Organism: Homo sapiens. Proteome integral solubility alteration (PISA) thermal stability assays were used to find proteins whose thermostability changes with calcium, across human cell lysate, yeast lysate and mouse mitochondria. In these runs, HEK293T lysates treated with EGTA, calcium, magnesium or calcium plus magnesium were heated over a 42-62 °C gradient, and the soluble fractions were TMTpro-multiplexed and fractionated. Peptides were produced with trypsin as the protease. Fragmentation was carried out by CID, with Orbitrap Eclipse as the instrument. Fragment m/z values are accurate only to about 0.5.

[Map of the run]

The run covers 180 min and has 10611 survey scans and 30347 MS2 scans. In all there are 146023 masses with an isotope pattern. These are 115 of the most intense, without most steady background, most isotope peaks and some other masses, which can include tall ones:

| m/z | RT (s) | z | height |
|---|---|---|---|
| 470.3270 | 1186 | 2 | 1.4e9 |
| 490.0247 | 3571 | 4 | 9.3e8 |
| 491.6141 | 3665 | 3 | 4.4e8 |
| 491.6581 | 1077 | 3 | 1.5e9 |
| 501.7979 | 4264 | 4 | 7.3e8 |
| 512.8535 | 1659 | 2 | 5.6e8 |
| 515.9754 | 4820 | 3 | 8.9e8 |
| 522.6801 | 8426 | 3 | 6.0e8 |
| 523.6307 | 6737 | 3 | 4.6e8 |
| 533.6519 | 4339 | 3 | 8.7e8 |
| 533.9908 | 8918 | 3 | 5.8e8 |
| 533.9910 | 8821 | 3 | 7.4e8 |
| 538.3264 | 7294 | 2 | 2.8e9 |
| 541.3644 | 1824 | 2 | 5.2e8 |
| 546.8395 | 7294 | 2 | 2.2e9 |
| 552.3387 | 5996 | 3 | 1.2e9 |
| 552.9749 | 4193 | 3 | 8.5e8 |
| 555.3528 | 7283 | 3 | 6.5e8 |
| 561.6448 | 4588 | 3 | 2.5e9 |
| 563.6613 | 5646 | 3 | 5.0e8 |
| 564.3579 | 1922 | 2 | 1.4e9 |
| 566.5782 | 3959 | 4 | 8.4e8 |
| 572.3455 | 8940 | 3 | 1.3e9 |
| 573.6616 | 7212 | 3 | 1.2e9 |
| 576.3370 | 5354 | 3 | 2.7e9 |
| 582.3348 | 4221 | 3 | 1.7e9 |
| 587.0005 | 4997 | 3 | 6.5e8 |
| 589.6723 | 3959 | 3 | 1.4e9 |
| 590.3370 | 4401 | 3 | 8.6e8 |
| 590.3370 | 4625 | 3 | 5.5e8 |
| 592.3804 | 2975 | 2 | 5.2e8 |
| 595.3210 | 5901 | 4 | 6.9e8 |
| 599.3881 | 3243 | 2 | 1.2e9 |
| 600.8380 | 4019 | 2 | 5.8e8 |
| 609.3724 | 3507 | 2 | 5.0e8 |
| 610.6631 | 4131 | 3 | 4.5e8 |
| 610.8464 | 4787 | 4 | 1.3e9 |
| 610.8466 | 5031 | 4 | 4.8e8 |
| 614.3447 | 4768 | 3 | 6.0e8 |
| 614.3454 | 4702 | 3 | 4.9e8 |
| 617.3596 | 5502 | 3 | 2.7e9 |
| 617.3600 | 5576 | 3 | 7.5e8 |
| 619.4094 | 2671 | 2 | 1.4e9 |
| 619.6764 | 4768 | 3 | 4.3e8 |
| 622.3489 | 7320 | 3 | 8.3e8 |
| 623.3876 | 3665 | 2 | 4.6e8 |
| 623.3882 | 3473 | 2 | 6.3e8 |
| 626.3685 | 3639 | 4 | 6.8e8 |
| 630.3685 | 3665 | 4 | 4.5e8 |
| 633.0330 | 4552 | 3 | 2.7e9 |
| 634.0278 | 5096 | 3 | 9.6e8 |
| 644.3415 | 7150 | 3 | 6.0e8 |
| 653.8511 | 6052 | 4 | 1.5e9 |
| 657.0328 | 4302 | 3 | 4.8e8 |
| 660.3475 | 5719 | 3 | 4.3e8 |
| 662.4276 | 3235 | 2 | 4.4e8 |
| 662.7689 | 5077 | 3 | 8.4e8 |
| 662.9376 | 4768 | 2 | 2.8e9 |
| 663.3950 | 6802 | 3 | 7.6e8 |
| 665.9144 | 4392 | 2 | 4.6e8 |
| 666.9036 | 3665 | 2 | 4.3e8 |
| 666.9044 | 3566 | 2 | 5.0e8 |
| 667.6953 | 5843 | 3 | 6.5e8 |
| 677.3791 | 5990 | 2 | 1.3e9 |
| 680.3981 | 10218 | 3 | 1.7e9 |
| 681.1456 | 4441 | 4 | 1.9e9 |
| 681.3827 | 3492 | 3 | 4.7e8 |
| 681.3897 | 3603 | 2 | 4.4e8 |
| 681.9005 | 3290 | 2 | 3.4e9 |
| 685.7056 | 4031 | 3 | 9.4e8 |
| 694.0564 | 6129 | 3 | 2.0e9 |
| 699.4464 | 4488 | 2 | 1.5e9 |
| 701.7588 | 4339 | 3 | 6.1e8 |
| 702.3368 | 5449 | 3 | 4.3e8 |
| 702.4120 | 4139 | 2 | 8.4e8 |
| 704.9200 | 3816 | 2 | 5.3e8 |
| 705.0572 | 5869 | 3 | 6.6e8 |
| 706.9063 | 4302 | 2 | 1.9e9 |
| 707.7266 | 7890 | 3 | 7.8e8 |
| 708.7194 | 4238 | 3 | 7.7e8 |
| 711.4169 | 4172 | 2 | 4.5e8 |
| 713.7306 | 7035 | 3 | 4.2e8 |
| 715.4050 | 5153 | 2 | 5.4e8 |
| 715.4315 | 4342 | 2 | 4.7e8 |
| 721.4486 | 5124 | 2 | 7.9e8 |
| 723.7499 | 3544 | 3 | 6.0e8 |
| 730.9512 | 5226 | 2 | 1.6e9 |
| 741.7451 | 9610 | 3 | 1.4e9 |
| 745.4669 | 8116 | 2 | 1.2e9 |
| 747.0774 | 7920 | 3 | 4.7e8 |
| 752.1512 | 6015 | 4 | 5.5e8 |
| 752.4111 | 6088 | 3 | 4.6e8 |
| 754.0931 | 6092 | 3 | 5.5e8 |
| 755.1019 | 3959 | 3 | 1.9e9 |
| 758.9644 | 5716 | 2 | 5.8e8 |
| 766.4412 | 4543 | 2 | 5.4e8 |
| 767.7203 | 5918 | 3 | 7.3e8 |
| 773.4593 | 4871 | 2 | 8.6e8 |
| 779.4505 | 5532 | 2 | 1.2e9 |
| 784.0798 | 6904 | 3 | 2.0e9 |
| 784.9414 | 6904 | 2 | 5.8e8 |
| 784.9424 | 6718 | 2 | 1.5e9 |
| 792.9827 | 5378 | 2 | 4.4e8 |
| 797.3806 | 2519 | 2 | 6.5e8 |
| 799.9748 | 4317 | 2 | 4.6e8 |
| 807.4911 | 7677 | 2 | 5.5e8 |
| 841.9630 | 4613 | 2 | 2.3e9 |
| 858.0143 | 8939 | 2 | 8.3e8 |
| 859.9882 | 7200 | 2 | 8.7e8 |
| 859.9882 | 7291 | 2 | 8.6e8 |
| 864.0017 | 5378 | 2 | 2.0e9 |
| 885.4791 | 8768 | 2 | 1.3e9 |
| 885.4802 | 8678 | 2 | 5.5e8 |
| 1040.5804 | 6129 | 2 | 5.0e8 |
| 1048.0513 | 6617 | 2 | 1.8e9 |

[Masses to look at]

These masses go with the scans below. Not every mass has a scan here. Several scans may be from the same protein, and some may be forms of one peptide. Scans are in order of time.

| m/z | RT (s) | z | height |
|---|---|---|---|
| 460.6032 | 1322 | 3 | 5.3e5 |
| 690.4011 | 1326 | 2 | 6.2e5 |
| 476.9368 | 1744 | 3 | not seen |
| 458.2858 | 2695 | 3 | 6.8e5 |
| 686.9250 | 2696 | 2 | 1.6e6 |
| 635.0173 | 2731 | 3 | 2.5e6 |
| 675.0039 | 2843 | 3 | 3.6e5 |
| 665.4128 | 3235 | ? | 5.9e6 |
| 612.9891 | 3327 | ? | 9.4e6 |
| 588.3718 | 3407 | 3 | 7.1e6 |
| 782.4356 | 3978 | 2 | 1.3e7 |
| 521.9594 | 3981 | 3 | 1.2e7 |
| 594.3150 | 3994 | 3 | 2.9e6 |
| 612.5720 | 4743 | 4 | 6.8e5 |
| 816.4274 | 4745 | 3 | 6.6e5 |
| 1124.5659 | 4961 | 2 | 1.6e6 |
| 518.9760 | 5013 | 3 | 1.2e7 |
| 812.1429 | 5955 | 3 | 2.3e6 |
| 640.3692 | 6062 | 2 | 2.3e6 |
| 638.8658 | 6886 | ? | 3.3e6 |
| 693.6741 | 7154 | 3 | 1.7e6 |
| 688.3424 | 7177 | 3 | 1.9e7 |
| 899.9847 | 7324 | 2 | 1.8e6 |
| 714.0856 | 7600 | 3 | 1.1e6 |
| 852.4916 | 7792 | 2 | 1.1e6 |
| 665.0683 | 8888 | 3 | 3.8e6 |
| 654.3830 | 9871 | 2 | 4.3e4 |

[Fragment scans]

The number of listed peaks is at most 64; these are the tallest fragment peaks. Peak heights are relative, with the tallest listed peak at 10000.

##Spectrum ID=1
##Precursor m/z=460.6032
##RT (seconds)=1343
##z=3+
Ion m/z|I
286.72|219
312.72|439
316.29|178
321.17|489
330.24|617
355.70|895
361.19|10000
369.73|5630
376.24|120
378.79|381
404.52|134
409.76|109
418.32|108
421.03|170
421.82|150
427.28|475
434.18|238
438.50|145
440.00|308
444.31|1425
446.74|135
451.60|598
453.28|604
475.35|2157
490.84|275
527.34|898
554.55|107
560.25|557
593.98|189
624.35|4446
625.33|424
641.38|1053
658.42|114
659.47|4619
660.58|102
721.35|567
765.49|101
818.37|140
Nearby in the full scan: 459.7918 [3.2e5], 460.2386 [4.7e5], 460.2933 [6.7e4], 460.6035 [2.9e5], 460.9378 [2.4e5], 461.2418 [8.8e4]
Ion assignments:
527.34 y5
624.35 y6 +P
312.72 y6^2+
721.35 y7 +P
361.19 y7^2+
453.28 y9^2+ +PS
475.35 b2 +[TMTpro]-AV
659.47 b4 +PS
378.79 b5^2+ +P
427.28 b6^2+ +P
444.31 y9-H2O^2+
641.38 b4-H2O
369.73 b5-H2O^2+
625.33 y6 13C
660.58 b4 13C
Rank 1: [TMTpro]-AVPSPPPASPR
ID confidence: 99%
From: Serine protease HTRA2, mitochondrial (HTRA2, O43464)

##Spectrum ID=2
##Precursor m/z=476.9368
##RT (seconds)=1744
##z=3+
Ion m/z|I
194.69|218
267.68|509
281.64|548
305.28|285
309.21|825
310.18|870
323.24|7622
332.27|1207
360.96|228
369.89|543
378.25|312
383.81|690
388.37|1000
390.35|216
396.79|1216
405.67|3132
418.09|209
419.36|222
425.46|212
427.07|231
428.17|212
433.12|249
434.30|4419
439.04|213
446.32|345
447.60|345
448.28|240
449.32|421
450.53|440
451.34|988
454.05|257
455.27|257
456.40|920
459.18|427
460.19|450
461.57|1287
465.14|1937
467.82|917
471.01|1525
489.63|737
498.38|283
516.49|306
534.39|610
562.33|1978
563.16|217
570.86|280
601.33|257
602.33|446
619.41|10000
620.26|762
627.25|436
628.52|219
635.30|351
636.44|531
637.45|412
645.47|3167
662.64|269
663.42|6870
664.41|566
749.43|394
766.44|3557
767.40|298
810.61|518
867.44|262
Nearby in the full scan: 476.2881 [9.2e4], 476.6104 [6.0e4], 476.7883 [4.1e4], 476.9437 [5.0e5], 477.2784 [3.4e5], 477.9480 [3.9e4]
Ion assignments:
451.34 y1 +K[TMTpro]
766.44 y4 +EGE
383.81 y4^2+
867.44 y5 +T
434.30 y5^2+
562.33 b2 +[TMTpro]-AW
663.42 b3 +T
332.27 b3^2+
396.79 b4^2+ +E
619.41 y3-H2O
645.47 b3-H2O
534.39 a2
471.01 prec-H2O^3+
563.16 b2 13C
620.26 y3-H2O 13C
664.41 b3 13C
767.40 y4 13C
Rank 1: [TMTpro]-AWTEGEK[TMTpro]
ID confidence: 95%
From: Teneurin-1 (TENM1, Q9UKZ4) (or a close relative)

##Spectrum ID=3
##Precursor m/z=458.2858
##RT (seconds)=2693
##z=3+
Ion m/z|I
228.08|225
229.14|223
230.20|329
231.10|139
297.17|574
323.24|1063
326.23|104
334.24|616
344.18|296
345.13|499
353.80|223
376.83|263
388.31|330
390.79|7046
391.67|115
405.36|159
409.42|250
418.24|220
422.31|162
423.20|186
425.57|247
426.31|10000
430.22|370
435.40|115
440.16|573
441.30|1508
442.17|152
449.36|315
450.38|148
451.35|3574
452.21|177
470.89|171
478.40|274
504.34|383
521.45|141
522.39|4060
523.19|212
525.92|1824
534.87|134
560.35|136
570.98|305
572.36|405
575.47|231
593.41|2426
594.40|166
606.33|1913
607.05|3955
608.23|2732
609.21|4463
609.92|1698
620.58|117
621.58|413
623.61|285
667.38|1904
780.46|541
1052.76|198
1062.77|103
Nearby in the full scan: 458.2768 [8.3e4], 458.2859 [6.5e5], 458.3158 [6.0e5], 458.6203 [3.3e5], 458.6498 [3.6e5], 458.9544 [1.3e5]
Ion assignments:
451.35 y1 +K[TMTpro]
522.39 y2 +A
593.41 y3 +A
297.17 y3^2+
353.80 y4^2+ +L
667.38 b3 +[TMTpro]-AQY
780.46 b4 +L
390.79 b4^2+
426.31 b5^2+ +A
575.47 y3-H2O
452.21 y1 13C
523.19 y2 13C
594.40 y3 13C
Rank 1: [TMTpro]-AQYLAAK[TMTpro]
ID confidence: 99%
From: CCR4-NOT transcription complex subunit 3 (CNOT3, O75175)

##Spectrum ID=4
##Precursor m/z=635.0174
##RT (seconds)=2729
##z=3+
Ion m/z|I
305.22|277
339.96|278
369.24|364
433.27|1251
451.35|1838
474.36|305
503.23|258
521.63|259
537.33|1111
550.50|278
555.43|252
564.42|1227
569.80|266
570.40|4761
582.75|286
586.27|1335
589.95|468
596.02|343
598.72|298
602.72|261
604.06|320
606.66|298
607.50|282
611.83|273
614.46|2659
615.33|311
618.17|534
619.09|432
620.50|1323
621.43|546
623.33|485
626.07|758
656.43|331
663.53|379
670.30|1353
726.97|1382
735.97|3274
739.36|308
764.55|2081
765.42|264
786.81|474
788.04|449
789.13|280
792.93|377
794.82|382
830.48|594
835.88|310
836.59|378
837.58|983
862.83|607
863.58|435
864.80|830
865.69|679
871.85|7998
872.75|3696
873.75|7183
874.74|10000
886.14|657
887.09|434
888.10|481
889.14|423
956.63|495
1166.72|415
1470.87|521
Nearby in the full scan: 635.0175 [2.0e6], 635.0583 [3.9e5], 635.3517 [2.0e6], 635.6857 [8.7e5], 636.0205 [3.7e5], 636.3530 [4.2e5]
Ion assignments:
451.35 y1 +K[TMTpro]
564.42 y2 +L
663.53 y3 +V
764.55 y4 +T
537.33 y7^2+ +TAD[Cation:Na]
1470.87 y11
735.97 y11^2+
433.27 b1 +[TMTpro]-Q
830.48 b5
570.40 b8^2+ +TAD[Cation:Na]
670.30 b10^2+ +TV
611.83 b9-H2O^2+
726.97 b11^2+ or y11-H2O^2+
765.42 y4 13C
Rank 1: [TMTpro]-QPGNETADTVLK[TMTpro] plus a sodium ion in place of a proton (+21.982 Da), site not determined
ID confidence: 90%
From: Prefoldin subunit 3 (VBP1, P61758)

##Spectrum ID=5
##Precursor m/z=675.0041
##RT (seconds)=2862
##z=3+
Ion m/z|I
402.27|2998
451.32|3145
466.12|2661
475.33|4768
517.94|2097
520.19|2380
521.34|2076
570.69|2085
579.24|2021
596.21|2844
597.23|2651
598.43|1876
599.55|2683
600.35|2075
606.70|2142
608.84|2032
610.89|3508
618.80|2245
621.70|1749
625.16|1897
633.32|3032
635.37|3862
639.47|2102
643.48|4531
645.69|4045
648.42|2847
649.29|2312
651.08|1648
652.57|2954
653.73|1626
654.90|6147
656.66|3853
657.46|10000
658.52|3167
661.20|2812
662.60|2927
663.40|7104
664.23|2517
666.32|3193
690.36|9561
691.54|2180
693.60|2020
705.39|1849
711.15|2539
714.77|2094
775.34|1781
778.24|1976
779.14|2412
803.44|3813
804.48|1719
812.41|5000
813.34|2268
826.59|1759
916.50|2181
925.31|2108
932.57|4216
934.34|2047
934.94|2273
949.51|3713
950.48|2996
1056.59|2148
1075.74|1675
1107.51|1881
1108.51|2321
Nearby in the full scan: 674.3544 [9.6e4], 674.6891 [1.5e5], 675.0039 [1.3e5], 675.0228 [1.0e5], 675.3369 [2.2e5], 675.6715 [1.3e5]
Ion assignments:
596.21 y4
711.15 y5 +D
812.41 y6 +T
949.51 y7 +H
475.33 y7^2+
1107.51 y9 +SA
610.89 y10^2+ +L
690.36 b3 +[TMTpro]-QQE
803.44 b4 +L
916.50 b5 +L
656.66 b9^2+
579.24 y4-NH3
1056.59 b7-H2O
705.39 b10-H2O^2+
691.54 b3 13C
804.48 b4 13C
813.34 y6 13C
Rank 1: [TMTpro]-QQELLSAHTDFC[Carbamidomethyl]NR
ID confidence: 99%
From: E3 ubiquitin-protein ligase ZNF598 (ZNF598, Q86UK7)

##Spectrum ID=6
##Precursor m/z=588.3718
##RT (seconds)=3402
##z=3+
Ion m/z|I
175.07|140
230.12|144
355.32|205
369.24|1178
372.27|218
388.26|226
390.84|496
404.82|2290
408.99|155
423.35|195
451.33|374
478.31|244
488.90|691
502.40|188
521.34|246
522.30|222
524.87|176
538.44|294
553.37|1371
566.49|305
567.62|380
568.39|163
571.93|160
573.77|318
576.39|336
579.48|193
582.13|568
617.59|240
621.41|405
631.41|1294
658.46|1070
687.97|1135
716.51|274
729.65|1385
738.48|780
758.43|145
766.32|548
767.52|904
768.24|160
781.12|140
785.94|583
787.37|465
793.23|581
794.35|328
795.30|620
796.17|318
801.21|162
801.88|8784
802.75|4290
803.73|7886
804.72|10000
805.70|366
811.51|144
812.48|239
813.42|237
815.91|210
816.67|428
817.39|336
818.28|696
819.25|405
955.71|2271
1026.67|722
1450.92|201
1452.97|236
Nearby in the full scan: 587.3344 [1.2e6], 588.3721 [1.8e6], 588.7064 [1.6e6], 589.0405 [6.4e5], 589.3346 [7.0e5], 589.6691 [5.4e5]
Ion assignments:
502.40 y4
658.46 y6 +GV
787.37 y7 +E
955.71 y9 +PA
478.31 y9^2+
1026.67 y10 +A
369.24 b1^2+ +[TMTpro]-K[TMTpro]
404.82 b2^2+ +A
488.90 b4^2+ +PA
553.37 b5^2+ +E
582.13 b6^2+ +G
631.41 b7^2+ +V
687.97 b8^2+ +L
738.48 b9^2+ +T
795.30 b10^2+ +L
372.27 y3-NH3
729.65 b9-H2O^2+
Rank 1: [TMTpro]-K[TMTpro]APAEGVLTLR
ID confidence: 99%
From: Epidermal growth factor receptor kinase substrate 8-like protein 2 (EPS8L2, Q9H6S3)

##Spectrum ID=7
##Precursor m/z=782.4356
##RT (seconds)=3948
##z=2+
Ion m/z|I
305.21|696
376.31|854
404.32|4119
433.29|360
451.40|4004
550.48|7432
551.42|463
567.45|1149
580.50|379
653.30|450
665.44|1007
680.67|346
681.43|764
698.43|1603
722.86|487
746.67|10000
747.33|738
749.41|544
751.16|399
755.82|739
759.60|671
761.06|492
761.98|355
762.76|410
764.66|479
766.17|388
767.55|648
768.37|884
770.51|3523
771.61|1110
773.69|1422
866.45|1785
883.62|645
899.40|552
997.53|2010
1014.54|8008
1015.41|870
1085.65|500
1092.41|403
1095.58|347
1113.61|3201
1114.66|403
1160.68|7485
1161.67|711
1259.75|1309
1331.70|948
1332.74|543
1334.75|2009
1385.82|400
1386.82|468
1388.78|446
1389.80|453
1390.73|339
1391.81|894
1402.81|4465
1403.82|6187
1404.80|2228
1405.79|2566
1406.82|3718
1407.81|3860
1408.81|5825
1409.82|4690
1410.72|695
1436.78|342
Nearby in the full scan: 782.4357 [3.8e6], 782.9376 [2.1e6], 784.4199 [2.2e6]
Ion assignments:
451.40 y1 +K[TMTpro]
550.48 y2 +V
665.44 y3 +D
883.62 y4 +W[Dioxidation]
997.53 y5 +N
1160.68 y6 +Y
404.32 b1 +[TMTpro]-V
567.45 b2 +Y
681.43 b3 +N
899.40 b4 +W[Dioxidation]
1014.54 b5 +D
1113.61 b6 +V
866.45 y4-NH3
1095.58 b6-H2O
376.31 a1
653.30 a3
1085.65 a6
773.69 prec-H2O^2+
551.42 y2 13C
1015.41 b5 13C
1114.66 b6 13C
1161.67 y6 13C
Rank 1: [TMTpro]-VYNW[Dioxidation]DVK[TMTpro]
ID confidence: 90%
From: Prefoldin subunit 3 (VBP1, P61758)

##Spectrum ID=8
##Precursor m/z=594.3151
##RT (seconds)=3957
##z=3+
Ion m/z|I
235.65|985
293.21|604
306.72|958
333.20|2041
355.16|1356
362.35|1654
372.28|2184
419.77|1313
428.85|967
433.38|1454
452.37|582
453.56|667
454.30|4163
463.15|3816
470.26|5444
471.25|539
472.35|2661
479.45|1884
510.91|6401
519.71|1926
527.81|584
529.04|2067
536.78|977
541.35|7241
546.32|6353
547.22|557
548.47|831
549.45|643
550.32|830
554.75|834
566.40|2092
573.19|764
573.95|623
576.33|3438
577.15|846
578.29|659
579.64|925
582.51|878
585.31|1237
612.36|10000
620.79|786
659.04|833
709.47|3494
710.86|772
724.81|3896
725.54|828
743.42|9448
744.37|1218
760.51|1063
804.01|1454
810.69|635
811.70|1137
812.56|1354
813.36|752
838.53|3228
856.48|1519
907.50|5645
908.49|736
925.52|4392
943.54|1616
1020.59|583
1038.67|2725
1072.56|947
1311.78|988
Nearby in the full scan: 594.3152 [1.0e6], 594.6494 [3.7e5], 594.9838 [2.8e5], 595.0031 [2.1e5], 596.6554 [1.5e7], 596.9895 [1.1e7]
Ion assignments:
333.20 y3 +ASR
470.26 y4 +H
235.65 y4^2+
541.35 y5 +A
612.36 y6 +A
306.72 y6^2+
743.42 y7 +M
372.28 y7^2+
856.48 y8 +L
428.85 y8^2+
943.54 y9 +S
472.35 y9^2+
1072.56 y10 +E
536.78 y10^2+
433.38 b1 +[TMTpro]-Q
546.32 b2 +L
709.47 b3 +Y
838.53 b4 +E
925.52 b5 +S
1038.67 b6 +L
519.71 b6^2+
585.31 b7^2+ +M
620.79 b8^2+ +A
1311.78 b9 +A
724.81 b10^2+ +H
760.51 b11^2+ +A
804.01 b12^2+ +S
452.37 y4-H2O
527.81 y10-H2O^2+
907.50 b5-H2O
1020.59 b6-H2O
510.91 b6-H2O^2+
576.33 b7-H2O^2+
419.77 y8-H2O^2+ or b4^2+
471.25 y4 13C
547.22 b2 13C
744.37 y7 13C
Rank 1: [TMTpro]-QLYESLMAAHASR
ID confidence: 99%
From: Protein MIX23 (MIX23, Q4VC31)

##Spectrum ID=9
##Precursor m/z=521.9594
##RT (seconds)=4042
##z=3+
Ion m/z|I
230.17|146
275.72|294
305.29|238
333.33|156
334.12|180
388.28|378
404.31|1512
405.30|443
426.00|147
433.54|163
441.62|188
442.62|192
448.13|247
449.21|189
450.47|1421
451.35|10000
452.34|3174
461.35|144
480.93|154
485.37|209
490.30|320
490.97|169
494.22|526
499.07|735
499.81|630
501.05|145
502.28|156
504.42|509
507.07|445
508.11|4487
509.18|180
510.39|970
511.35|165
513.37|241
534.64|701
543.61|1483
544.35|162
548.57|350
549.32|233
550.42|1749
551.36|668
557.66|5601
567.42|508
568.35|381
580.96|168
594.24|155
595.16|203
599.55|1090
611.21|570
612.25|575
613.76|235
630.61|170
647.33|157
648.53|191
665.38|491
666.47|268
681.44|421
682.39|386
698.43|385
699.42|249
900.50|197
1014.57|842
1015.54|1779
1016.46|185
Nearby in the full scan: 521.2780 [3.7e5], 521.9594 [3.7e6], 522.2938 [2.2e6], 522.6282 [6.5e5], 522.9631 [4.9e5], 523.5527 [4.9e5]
Same neutral mass as scan 7, in a different charge state, but 2 min later. Shared peaks include that scan's b1, b2, b3, b5, y1, y2 and y3.
Ion assignments:
451.35 y1 +K[TMTpro]
550.42 y2 +V
275.72 y2^2+
665.38 y3 +D
404.31 b1 +[TMTpro]-V
567.42 b2 +Y
681.44 b3 +N
450.47 b4^2+ +W[Dioxidation]
1014.57 b5 +D
508.11 b5^2+
557.66 b6^2+ +V
490.30 y5-H2O^2+
549.32 b2-H2O
405.30 b1 13C
452.34 y1 13C
551.36 y2 13C
666.47 y3 13C
Rank 1: [TMTpro]-VYNW[Dioxidation]DVK[TMTpro]
ID confidence: 90%
From: Prefoldin subunit 3 (VBP1, P61758)

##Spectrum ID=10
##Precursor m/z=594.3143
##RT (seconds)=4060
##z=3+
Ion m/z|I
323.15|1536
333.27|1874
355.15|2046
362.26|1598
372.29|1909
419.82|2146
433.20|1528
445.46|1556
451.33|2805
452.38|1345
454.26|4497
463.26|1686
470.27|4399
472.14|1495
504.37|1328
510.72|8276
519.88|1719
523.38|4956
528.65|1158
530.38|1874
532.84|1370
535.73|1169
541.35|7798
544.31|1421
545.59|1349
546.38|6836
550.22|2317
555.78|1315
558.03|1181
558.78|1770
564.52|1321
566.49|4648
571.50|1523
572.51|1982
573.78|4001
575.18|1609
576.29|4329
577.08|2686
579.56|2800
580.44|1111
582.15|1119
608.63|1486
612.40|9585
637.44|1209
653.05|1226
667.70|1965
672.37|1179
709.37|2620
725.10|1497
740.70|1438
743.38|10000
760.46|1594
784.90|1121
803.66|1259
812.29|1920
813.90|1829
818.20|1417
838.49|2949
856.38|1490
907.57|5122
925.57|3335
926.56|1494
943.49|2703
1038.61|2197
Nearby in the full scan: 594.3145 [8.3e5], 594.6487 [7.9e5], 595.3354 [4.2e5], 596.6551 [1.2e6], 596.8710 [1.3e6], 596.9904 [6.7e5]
Same precursor as scan 8, but 2 min later. Recurring here: that scan's y3, y4, y5, y6, y7, y7^2+, y8 and y9.
Ion assignments:
333.27 y3 +ASR
470.27 y4 +H
541.35 y5 +A
612.40 y6 +A
743.38 y7 +M
372.29 y7^2+
856.38 y8 +L
943.49 y9 +S
433.20 b1 +[TMTpro]-Q
546.38 b2 +L
709.37 b3 +Y
838.49 b4 +E
925.57 b5 +S
1038.61 b6 +L
519.88 b6^2+
725.10 b10^2+
760.46 b11^2+ +A
510.72 b6-H2O^2+
576.29 b7-H2O^2+
926.56 b5 13C
Rank 1: [TMTpro]-QLYESLMAAHASR
ID confidence: 99%
From: Protein MIX23 (MIX23, Q4VC31)

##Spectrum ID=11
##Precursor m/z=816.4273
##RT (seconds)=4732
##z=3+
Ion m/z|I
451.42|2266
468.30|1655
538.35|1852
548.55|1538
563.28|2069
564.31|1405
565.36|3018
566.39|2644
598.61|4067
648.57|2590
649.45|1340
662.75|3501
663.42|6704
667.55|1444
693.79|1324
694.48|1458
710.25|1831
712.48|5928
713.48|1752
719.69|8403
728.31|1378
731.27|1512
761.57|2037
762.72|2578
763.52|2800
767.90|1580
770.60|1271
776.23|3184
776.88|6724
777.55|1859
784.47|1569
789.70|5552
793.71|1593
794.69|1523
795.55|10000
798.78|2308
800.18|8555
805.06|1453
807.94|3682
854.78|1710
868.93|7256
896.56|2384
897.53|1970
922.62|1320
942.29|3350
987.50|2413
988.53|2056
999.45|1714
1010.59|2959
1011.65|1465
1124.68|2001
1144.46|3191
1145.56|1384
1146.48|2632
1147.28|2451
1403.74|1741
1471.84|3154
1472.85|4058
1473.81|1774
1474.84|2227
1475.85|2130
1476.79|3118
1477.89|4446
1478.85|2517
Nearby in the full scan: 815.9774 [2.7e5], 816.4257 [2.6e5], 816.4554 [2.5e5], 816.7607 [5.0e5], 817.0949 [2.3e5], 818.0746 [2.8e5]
Ion assignments:
451.42 y1 +K[TMTpro]
712.48 y3 +M[Oxidation]N
896.56 y5 +AI
1010.59 y6 +N
731.27 y10^2+
468.30 b1 +[TMTpro]-Y
728.31 b3 +PY
987.50 b5 +VC[Carbamidomethyl]
1124.68 b6 +H
598.61 b7^2+ +A
719.69 b9^2+ +EL
776.88 b10^2+ +N
868.93 b12^2+ +AI
999.45 b14^2+ +M[Oxidation]N
694.48 y3-H2O
565.36 y2 or b2
662.75 b8^2+ or y9^2+
942.29 y13^2+ or b13^2+
713.48 y3 13C
1011.65 y6 13C
Rank 1: [TMTpro]-YPYVC[Carbamidomethyl]HAELNAIM[Oxidation]NK[TMTpro]
ID confidence: 99%
From: Deoxycytidylate deaminase (DCTD, P32321)

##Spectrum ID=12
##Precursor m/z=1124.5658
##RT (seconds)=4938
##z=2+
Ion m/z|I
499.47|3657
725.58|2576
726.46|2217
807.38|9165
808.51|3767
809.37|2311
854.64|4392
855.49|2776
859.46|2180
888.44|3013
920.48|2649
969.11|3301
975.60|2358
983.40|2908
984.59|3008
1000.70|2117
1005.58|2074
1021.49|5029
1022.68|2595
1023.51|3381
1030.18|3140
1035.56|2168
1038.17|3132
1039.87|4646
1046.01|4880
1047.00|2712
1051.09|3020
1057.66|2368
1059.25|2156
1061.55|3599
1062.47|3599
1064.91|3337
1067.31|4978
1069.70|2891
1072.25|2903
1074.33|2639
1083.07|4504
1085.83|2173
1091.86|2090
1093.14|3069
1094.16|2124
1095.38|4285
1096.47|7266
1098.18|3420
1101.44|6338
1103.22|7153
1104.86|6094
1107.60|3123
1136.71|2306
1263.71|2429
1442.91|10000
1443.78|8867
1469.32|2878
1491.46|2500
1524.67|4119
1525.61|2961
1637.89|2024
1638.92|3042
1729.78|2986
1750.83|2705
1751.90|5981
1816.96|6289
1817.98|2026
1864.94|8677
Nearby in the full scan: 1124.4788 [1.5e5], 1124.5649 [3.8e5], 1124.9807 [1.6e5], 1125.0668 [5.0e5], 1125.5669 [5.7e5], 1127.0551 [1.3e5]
Ion assignments:
499.47 y4
725.58 y6 +LI
854.64 y7 +E
983.40 y8 +E
807.38 b5
1021.49 b7 +TI
1136.71 b8 +D
808.51 b5 13C
855.49 y7 13C
1022.68 b7 13C
Rank 1: [TMTpro]-ESGNDTIDEEELILPNR
ID confidence: 90%
From: PHD finger protein 3 (PHF3, Q92576)

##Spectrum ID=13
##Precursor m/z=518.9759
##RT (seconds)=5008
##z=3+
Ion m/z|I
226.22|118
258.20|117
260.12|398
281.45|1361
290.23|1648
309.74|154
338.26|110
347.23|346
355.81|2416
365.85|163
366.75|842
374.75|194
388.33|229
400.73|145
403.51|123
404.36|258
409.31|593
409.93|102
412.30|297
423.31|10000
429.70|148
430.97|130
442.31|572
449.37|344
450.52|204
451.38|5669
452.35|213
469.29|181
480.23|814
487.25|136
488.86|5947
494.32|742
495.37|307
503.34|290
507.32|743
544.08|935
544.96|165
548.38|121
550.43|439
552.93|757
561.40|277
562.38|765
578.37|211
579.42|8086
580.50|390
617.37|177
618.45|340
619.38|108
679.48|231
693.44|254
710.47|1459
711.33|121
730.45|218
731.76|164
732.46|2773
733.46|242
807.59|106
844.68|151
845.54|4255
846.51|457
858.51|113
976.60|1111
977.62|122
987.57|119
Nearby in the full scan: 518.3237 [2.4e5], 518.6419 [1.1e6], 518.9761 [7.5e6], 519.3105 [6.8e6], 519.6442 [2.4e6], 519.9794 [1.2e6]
Ion assignments:
451.38 y1 +K[TMTpro]
579.42 y2 +Q
290.23 y2^2+
710.47 y3 +M
355.81 y3^2+
412.30 y4^2+ +L
618.45 b3 +[TMTpro]-AIE
732.46 b4 +N
366.75 b4^2+
845.54 b5 +L
423.31 b5^2+
976.60 b6 +M
488.86 b6^2+
552.93 b7^2+ +Q
561.40 y2-H2O
562.38 y2-NH3
693.44 y3-NH3
544.08 b7-H2O^2+
480.23 b6-H2O^2+ or b6-NH3^2+
452.35 y1 13C
580.50 y2 13C
619.38 b3 13C
711.33 y3 13C
733.46 b4 13C
846.51 b5 13C
977.62 b6 13C
Rank 1: [TMTpro]-AIENLMQK[TMTpro]
ID confidence: 99%
From: Zinc-regulated GTPase metalloprotein activator 1E (ZNG1E, Q5RIA9) (or a close relative)

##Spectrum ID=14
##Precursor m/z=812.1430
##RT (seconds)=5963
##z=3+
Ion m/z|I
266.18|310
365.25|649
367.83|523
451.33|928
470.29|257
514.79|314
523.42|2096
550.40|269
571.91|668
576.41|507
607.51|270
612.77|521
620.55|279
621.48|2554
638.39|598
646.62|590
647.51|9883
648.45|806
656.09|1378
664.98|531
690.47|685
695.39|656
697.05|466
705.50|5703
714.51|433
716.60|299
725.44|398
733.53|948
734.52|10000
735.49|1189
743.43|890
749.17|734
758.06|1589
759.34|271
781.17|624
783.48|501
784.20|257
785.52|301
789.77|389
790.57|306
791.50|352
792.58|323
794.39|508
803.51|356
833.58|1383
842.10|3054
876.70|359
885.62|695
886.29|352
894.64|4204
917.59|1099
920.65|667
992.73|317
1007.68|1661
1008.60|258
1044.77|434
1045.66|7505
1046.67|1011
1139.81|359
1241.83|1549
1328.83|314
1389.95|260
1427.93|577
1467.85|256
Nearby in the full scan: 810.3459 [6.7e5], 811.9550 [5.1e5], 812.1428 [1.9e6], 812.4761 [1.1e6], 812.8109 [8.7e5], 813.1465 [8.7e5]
Ion assignments:
451.33 y1 +K[TMTpro]
550.40 y2 +V
647.51 y3 +P
734.52 y4 +S
367.83 y4^2+
833.58 y5 +V
920.65 y6 +S
1007.68 y7 +S
1389.95 y11
695.39 y11^2+
576.41 b3 +[TMTpro]-SAL
690.47 b4 +N
803.51 b5 +L
917.59 b6 +N
1045.66 b7 +Q
523.42 b7^2+
1241.83 b9 +PV
621.48 b9^2+
1328.83 b10 +S
664.98 b10^2+
1427.93 b11 +V
714.51 b11^2+
758.06 b12^2+ +S
894.64 b15^2+ +SVS
992.73 b17^2+ +PV
716.60 y4-H2O
785.52 b5-H2O
656.09 b10-H2O^2+
705.50 b11-H2O^2+
842.10 b14-H2O^2+
885.62 b15-H2O^2+
648.45 y3 13C
735.49 y4 13C
1008.60 y7 13C
1046.67 b7 13C
Rank 1: [TMTpro]-SALNLNQPVSVSSVSPVK[TMTpro]
ID confidence: 99%
From: GAS2-like protein 3 (GAS2L3, Q86XJ1)

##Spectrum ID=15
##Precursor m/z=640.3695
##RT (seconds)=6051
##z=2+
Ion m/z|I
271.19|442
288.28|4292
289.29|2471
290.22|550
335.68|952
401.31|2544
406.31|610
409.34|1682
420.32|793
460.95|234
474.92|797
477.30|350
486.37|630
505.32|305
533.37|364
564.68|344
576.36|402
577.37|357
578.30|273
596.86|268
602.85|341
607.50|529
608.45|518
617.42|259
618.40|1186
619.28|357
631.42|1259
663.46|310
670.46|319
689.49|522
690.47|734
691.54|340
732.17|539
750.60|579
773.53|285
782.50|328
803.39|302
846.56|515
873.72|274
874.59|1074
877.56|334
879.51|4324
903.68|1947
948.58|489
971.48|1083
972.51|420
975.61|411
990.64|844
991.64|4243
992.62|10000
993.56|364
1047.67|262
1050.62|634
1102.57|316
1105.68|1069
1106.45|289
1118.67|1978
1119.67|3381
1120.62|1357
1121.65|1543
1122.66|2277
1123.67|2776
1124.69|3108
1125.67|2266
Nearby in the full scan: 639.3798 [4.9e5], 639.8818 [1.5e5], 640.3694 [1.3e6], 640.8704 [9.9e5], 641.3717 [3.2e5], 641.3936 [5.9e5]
Ion assignments:
288.28 y2 +LR
401.31 y3 +L
617.42 y5 +TD
874.59 y7 +AW
406.31 b1 +[TMTpro]-T
477.30 b2 +A
663.46 b3 +W
879.51 b5 +TD
992.62 b6 +L
1105.68 b7 +L
271.19 y2-NH3
631.42 prec-H2O^2+
993.56 b6 13C
Rank 1: [TMTpro]-TAWTDLLR
ID confidence: 95%
From: HEAT repeat-containing protein 5A (HEATR5A, Q86XA9)

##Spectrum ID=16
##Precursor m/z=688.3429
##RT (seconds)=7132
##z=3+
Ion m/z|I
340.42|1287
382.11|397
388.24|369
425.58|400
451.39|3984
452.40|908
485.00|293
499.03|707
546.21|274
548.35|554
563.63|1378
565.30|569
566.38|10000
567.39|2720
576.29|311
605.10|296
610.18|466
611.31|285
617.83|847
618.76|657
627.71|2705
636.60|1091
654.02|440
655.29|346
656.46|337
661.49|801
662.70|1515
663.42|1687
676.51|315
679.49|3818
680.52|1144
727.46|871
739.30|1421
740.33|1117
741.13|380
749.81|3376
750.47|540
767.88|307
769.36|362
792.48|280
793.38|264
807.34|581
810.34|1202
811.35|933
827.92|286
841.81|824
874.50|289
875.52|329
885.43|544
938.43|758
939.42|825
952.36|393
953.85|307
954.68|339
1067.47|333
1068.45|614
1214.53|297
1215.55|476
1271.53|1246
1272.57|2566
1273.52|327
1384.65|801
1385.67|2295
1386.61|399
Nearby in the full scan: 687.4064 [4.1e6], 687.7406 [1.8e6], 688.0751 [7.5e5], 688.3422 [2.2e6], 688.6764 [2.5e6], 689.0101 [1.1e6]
Ion assignments:
451.39 y1 +K[TMTpro]
566.38 y2 +D
679.49 y3 +L
340.42 y3^2+
792.48 y4 +I
499.03 y6^2+ +FG
563.63 y7^2+ +E
662.70 y9^2+ +AQ
727.46 y10^2+ +E
841.81 y12^2+ +PM
382.11 b3 +YMS
610.18 b5 +PM
739.30 b6 +E
810.34 b7 +A
938.43 b8 +Q
1067.47 b9 +E
1214.53 b10 +F
1271.53 b11 +G
636.60 b11^2+
1384.65 b12 +I
749.81 b13^2+ +L
548.35 y2-H2O
661.49 y3-H2O
627.71 y8^2+ or b11-H2O^2+
452.40 y1 13C
567.39 y2 13C
680.52 y3 13C
Rank 1: YMSPMEAQEFGILDK[TMTpro]
ID confidence: 99%
From: ATP-dependent Clp protease proteolytic subunit, mitochondrial (CLPP, Q16740)

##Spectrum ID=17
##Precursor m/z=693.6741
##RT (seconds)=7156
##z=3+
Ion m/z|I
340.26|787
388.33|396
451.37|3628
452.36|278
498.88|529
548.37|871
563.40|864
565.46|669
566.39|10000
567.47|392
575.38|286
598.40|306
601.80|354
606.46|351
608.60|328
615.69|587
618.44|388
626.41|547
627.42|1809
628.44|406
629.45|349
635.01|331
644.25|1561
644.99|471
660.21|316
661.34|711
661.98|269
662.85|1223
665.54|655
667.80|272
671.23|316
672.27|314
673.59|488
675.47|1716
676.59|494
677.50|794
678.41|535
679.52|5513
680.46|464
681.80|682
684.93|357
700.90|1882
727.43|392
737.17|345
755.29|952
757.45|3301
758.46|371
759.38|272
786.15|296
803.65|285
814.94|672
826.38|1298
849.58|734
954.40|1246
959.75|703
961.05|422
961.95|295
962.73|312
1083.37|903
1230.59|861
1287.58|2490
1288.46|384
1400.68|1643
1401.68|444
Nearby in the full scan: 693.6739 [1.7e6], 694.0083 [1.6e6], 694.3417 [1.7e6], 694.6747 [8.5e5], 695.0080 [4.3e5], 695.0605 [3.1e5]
Relative to scan 16, the neutral mass is about 15.99 Da heavier. Recurring here: scan 16's y1, y2, y3, y3^2+, y6^2+, y7^2+, y9^2+ and y10^2+. Moved by the same mass: scan 16's b5 to 626.41, b6 to 755.29, b7 to 826.38, b8 to 954.40, b9 to 1083.37.
Ion assignments:
451.37 y1 +K[TMTpro]
566.39 y2 +D
679.52 y3 +L
340.26 y3^2+
849.58 y5 +GI
498.88 y6^2+ +F
563.40 y7^2+ +E
627.42 y8^2+ +Q
662.85 y9^2+ +A
727.43 y10^2+ +E
626.41 b5
755.29 b6 +E
826.38 b7 +A
954.40 b8 +Q
1083.37 b9 +E
1230.59 b10 +F
1287.58 b11 +G
644.25 b11^2+
1400.68 b12 +I
700.90 b12^2+
757.45 b13^2+ +L
814.94 b14^2+ +D
548.37 y2-H2O
618.44 y8-H2O^2+
452.36 y1 13C
567.47 y2 13C
680.46 y3 13C
1288.46 b11 13C
1401.68 b12 13C
Rank 1: YM[Oxidation]SPMEAQEFGILDK[TMTpro]
ID confidence: 60%
Alternative assignments: YMSPM[Oxidation]EAQEFGILDK[TMTpro], 35%
The fragments leave the site open.
From: ATP-dependent Clp protease proteolytic subunit, mitochondrial (CLPP, Q16740)

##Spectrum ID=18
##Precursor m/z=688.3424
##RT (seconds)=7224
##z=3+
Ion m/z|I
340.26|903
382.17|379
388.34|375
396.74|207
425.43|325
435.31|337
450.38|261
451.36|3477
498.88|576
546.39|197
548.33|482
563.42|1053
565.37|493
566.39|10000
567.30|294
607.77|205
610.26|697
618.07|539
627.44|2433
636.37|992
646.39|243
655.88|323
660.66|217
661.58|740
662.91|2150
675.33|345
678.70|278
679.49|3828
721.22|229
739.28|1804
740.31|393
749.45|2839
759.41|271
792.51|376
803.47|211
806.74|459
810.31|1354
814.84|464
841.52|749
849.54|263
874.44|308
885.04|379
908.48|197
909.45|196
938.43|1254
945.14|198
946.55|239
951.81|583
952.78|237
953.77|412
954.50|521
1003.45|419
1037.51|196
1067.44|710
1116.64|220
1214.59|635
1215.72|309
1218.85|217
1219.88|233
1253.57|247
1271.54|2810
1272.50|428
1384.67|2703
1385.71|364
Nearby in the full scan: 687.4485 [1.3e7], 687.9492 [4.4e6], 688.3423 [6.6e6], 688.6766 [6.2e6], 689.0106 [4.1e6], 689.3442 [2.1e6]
Same precursor as scan 16, but 2 min later. The peaks in common include that scan's y2, y3, y3^2+, y4, y6^2+, y7^2+, y9^2+ and y12^2+.
Ion assignments:
451.36 y1 +K[TMTpro]
566.39 y2 +D
679.49 y3 +L
340.26 y3^2+
792.51 y4 +I
849.54 y5 +G
425.43 y5^2+
498.88 y6^2+ +F
563.42 y7^2+ +E
662.91 y9^2+ +AQ
841.52 y12^2+ +PME
885.04 y13^2+ +S
382.17 b3 +YMS
610.26 b5 +PM
739.28 b6 +E
810.31 b7 +A
938.43 b8 +Q
1067.44 b9 +E
1214.59 b10 +F
607.77 b10^2+
1271.54 b11 +G
636.37 b11^2+
1384.67 b12 +I
749.45 b13^2+ +L
548.33 y2-H2O
627.44 y8^2+ or b11-H2O^2+
567.30 y2 13C
740.31 b6 13C
1215.72 b10 13C
1272.50 b11 13C
1385.71 b12 13C
Rank 1: YMSPMEAQEFGILDK[TMTpro]
ID confidence: 99%
From: ATP-dependent Clp protease proteolytic subunit, mitochondrial (CLPP, Q16740)

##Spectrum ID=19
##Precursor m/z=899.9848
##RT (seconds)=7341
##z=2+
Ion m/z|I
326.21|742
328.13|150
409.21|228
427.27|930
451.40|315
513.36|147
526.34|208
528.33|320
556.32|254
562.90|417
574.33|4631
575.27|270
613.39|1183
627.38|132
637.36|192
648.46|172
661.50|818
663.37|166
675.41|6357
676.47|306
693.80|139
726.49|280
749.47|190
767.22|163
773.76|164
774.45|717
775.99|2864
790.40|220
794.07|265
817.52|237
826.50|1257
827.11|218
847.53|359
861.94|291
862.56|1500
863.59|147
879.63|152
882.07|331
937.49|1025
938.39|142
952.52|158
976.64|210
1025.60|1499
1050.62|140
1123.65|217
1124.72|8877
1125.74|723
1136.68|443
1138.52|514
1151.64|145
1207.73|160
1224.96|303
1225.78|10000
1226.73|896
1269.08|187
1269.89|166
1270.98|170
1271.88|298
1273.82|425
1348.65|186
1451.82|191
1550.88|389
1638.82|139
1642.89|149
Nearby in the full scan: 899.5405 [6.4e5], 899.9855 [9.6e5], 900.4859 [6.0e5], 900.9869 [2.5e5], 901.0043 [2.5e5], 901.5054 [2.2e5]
Ion assignments:
574.33 y5
675.41 y6 +T
774.45 y7 +V
937.49 y8 +Y
648.46 b3 +[TMTpro]-ETL
749.47 b4 +T
862.56 b5 +L
1025.60 b6 +Y
1124.72 b7 +V
1225.78 b8 +T
1451.82 b10 +PE
1550.88 b11 +V
556.32 y5-H2O
1207.73 b8-H2O
575.27 y5 13C
676.47 y6 13C
863.59 b5 13C
938.39 y8 13C
1125.74 b7 13C
1226.73 b8 13C
Rank 1: [TMTpro]-ETLTLYVTPEVTE
ID confidence: 99%
From: Serine protease HTRA2, mitochondrial (HTRA2, O43464)

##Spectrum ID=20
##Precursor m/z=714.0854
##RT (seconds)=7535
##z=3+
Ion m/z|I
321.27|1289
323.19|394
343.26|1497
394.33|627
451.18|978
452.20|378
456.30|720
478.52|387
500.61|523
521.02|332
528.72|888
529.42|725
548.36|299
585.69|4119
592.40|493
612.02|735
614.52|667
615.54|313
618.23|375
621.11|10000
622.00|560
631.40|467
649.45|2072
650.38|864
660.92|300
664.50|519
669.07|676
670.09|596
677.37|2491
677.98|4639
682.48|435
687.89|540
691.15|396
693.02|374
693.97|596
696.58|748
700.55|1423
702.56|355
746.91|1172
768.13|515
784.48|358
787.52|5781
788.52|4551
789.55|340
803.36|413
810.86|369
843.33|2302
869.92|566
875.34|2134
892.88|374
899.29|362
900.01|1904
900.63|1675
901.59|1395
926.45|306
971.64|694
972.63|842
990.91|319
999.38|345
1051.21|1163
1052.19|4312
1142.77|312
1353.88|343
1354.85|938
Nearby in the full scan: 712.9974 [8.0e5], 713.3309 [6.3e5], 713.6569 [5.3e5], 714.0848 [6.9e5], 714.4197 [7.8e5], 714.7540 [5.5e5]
Ion assignments:
343.26 y3 +PAR
456.30 y4 +I
787.52 y7 +PYA
394.33 y7^2+
900.63 y8 +L
971.64 y9 +A
746.91 y15^2+
548.36 b3 +[TMTpro]-TAA
649.45 b4 +T
528.72 b9^2+
585.69 b10^2+ +L
1353.88 b12 +AL
677.37 b12^2+
843.33 b15^2+ +PYA
900.01 b16^2+ +I
631.40 b4-H2O
451.18 y8^2+ or b7^2+
621.11 y12^2+ or b11^2+
650.38 b4 13C
Rank 1: [TMTpro]-TAATPGPVGLALPYAIPAR
ID confidence: 99%
From: E3 ubiquitin-protein ligase ZNF598 (ZNF598, Q86UK7)

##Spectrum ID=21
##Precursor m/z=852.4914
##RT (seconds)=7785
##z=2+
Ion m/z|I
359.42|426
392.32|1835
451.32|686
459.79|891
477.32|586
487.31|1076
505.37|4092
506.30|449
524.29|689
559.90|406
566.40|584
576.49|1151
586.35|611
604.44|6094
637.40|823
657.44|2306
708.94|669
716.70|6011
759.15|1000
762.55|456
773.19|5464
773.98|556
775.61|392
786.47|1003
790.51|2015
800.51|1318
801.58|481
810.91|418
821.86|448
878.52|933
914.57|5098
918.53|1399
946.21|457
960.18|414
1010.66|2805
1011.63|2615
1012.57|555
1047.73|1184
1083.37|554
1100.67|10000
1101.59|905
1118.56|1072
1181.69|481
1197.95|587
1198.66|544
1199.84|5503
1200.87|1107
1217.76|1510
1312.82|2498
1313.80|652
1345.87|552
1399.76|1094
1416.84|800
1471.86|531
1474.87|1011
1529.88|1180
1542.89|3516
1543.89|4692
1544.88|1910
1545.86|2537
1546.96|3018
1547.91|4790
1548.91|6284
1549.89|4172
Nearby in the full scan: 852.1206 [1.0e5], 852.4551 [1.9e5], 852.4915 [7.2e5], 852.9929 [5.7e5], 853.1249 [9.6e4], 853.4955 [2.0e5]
Ion assignments:
359.42 y3 +ALR
487.31 y4 +Q
586.35 y5 +V
657.44 y6 +A
786.47 y7 +E
914.57 y9 +GA
1100.67 y10 +W
1199.84 y11 +V
1312.82 y12 +L
392.32 b1 +[TMTpro]-S
505.37 b2 +L
604.44 b3 +V
790.51 b4 +W
918.53 b6 +GA
1047.73 b7 +E
1118.56 b8 +A
1217.76 b9 +V
1345.87 b10 +Q
1416.84 b11 +A
1529.88 b12 +L
1181.69 y11-H2O
1399.76 b11-NH3
477.32 a2
576.49 a3
762.55 a4
506.30 b2 13C
1101.59 y10 13C
1200.87 y11 13C
1313.80 y12 13C
Rank 1: [TMTpro]-SLVWGAEAVQALR
ID confidence: 99%
From: tRNA-splicing endonuclease subunit Sen34 (TSEN34, Q9BSV6)

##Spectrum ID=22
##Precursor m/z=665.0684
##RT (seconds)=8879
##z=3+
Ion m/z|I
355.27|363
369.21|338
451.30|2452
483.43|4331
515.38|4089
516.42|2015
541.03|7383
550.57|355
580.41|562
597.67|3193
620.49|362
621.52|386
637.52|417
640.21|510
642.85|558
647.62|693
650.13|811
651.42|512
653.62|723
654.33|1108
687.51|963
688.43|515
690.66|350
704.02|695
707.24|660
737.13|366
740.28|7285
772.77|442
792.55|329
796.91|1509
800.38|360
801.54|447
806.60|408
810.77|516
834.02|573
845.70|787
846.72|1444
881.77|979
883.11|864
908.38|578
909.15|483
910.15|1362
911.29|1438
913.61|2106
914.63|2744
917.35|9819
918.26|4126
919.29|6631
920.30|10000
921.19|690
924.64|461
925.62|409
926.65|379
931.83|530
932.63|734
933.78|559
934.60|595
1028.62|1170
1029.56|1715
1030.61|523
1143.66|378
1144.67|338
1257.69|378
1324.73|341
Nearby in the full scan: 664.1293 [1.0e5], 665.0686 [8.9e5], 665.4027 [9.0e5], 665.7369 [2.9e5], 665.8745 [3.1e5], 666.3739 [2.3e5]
Ion assignments:
515.38 y4
687.51 y6 +GD
800.38 y7 +I
913.61 y8 +L
1028.62 y9 +D
1143.66 y10 +D
483.43 b3^2+ +[TMTpro]-K[TMTpro]ID
541.03 b4^2+ +D
597.67 b5^2+ +L
654.33 b6^2+ +I
740.28 b8^2+ +GD
796.91 b9^2+ +L
910.15 b11^2+ +VQ
688.43 y6 13C
1144.67 y10 13C
Rank 1: [TMTpro]-K[TMTpro]IDDLIGDLVQR
ID confidence: 99%
From: Bis(5'-adenosyl)-triphosphatase ENPP4 (ENPP4, Q9Y6X5)

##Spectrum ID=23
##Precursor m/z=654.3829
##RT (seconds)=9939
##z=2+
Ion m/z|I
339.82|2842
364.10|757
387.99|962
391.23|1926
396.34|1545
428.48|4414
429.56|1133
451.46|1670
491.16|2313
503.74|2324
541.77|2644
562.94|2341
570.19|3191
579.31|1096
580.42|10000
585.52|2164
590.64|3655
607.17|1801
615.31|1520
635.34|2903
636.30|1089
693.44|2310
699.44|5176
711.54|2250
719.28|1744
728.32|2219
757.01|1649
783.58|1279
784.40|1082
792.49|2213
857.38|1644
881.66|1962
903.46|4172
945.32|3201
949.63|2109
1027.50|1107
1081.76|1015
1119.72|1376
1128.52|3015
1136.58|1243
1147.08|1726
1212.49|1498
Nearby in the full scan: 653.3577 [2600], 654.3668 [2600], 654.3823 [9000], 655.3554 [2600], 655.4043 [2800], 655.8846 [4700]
Ion assignments: none made
Rank 1: unknown

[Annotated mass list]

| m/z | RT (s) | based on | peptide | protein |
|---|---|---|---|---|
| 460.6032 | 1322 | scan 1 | [TMTpro]-AVPSPPPASPR | HTRA2 |
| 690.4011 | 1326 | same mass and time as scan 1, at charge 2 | [TMTpro]-AVPSPPPASPR | HTRA2 |
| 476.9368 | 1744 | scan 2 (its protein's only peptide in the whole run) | [TMTpro]-AWTEGEK[TMTpro] | TENM1 (or a close relative) (rests on one peptide) |
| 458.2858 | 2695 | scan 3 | [TMTpro]-AQYLAAK[TMTpro] | CNOT3 |
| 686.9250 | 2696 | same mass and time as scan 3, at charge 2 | [TMTpro]-AQYLAAK[TMTpro] | CNOT3 |
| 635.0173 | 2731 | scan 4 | [TMTpro]-QPGNETADTVLK[TMTpro] plus a sodium ion in place of a proton (+21.982 Da), site not determined | VBP1 |
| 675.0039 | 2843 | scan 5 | [TMTpro]-QQELLSAHTDFC[Carbamidomethyl]NR | ZNF598 |
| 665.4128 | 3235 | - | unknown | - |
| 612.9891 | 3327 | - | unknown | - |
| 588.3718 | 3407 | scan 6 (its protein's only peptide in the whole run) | [TMTpro]-K[TMTpro]APAEGVLTLR | EPS8L2 (rests on one peptide) |
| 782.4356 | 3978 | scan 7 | [TMTpro]-VYNW[Dioxidation]DVK[TMTpro] | VBP1 |
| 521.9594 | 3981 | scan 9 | [TMTpro]-VYNW[Dioxidation]DVK[TMTpro] | VBP1 |
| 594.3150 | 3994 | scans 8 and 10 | [TMTpro]-QLYESLMAAHASR | MIX23 |
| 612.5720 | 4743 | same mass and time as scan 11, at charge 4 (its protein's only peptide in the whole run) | [TMTpro]-YPYVC[Carbamidomethyl]HAELNAIM[Oxidation]NK[TMTpro] | DCTD (rests on one peptide) |
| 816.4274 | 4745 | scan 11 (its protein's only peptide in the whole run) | [TMTpro]-YPYVC[Carbamidomethyl]HAELNAIM[Oxidation]NK[TMTpro] | DCTD (rests on one peptide) |
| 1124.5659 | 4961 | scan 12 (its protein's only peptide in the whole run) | [TMTpro]-ESGNDTIDEEELILPNR | PHF3 (rests on one peptide) |
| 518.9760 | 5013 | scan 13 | [TMTpro]-AIENLMQK[TMTpro] | ZNG1E (or a close relative) |
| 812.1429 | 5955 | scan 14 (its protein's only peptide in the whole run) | [TMTpro]-SALNLNQPVSVSSVSPVK[TMTpro] | GAS2L3 (rests on one peptide) |
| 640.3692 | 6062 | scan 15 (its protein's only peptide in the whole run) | [TMTpro]-TAWTDLLR | HEATR5A (rests on one peptide) |
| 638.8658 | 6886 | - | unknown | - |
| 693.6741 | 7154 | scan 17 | YM[Oxidation]SPMEAQEFGILDK[TMTpro] (site uncertain) | CLPP |
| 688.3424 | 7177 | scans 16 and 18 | YMSPMEAQEFGILDK[TMTpro] | CLPP |
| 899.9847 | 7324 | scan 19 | [TMTpro]-ETLTLYVTPEVTE | HTRA2 |
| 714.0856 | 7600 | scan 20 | [TMTpro]-TAATPGPVGLALPYAIPAR | ZNF598 |
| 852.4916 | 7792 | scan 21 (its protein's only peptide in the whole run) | [TMTpro]-SLVWGAEAVQALR | TSEN34 (rests on one peptide) |
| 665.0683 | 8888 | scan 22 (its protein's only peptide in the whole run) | [TMTpro]-K[TMTpro]IDDLIGDLVQR | ENPP4 (rests on one peptide) |
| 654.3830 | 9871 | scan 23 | unknown | - |

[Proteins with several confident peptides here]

- Scans 1 and 19: 2 peptides of Serine protease HTRA2, mitochondrial (HTRA2, O43464). These scans cover residues 134-144 and 446-458 of its 458 residues.
- Scans 4, 7 and 9: 2 peptides of Prefoldin subunit 3 (VBP1, P61758). These scans cover residues 40-51 and 179-185 of its 197 residues.
- Scans 5 and 20: 2 peptides of E3 ubiquitin-protein ligase ZNF598 (ZNF598, Q86UK7). These scans cover residues 458-476 and 824-837 of its 904 residues.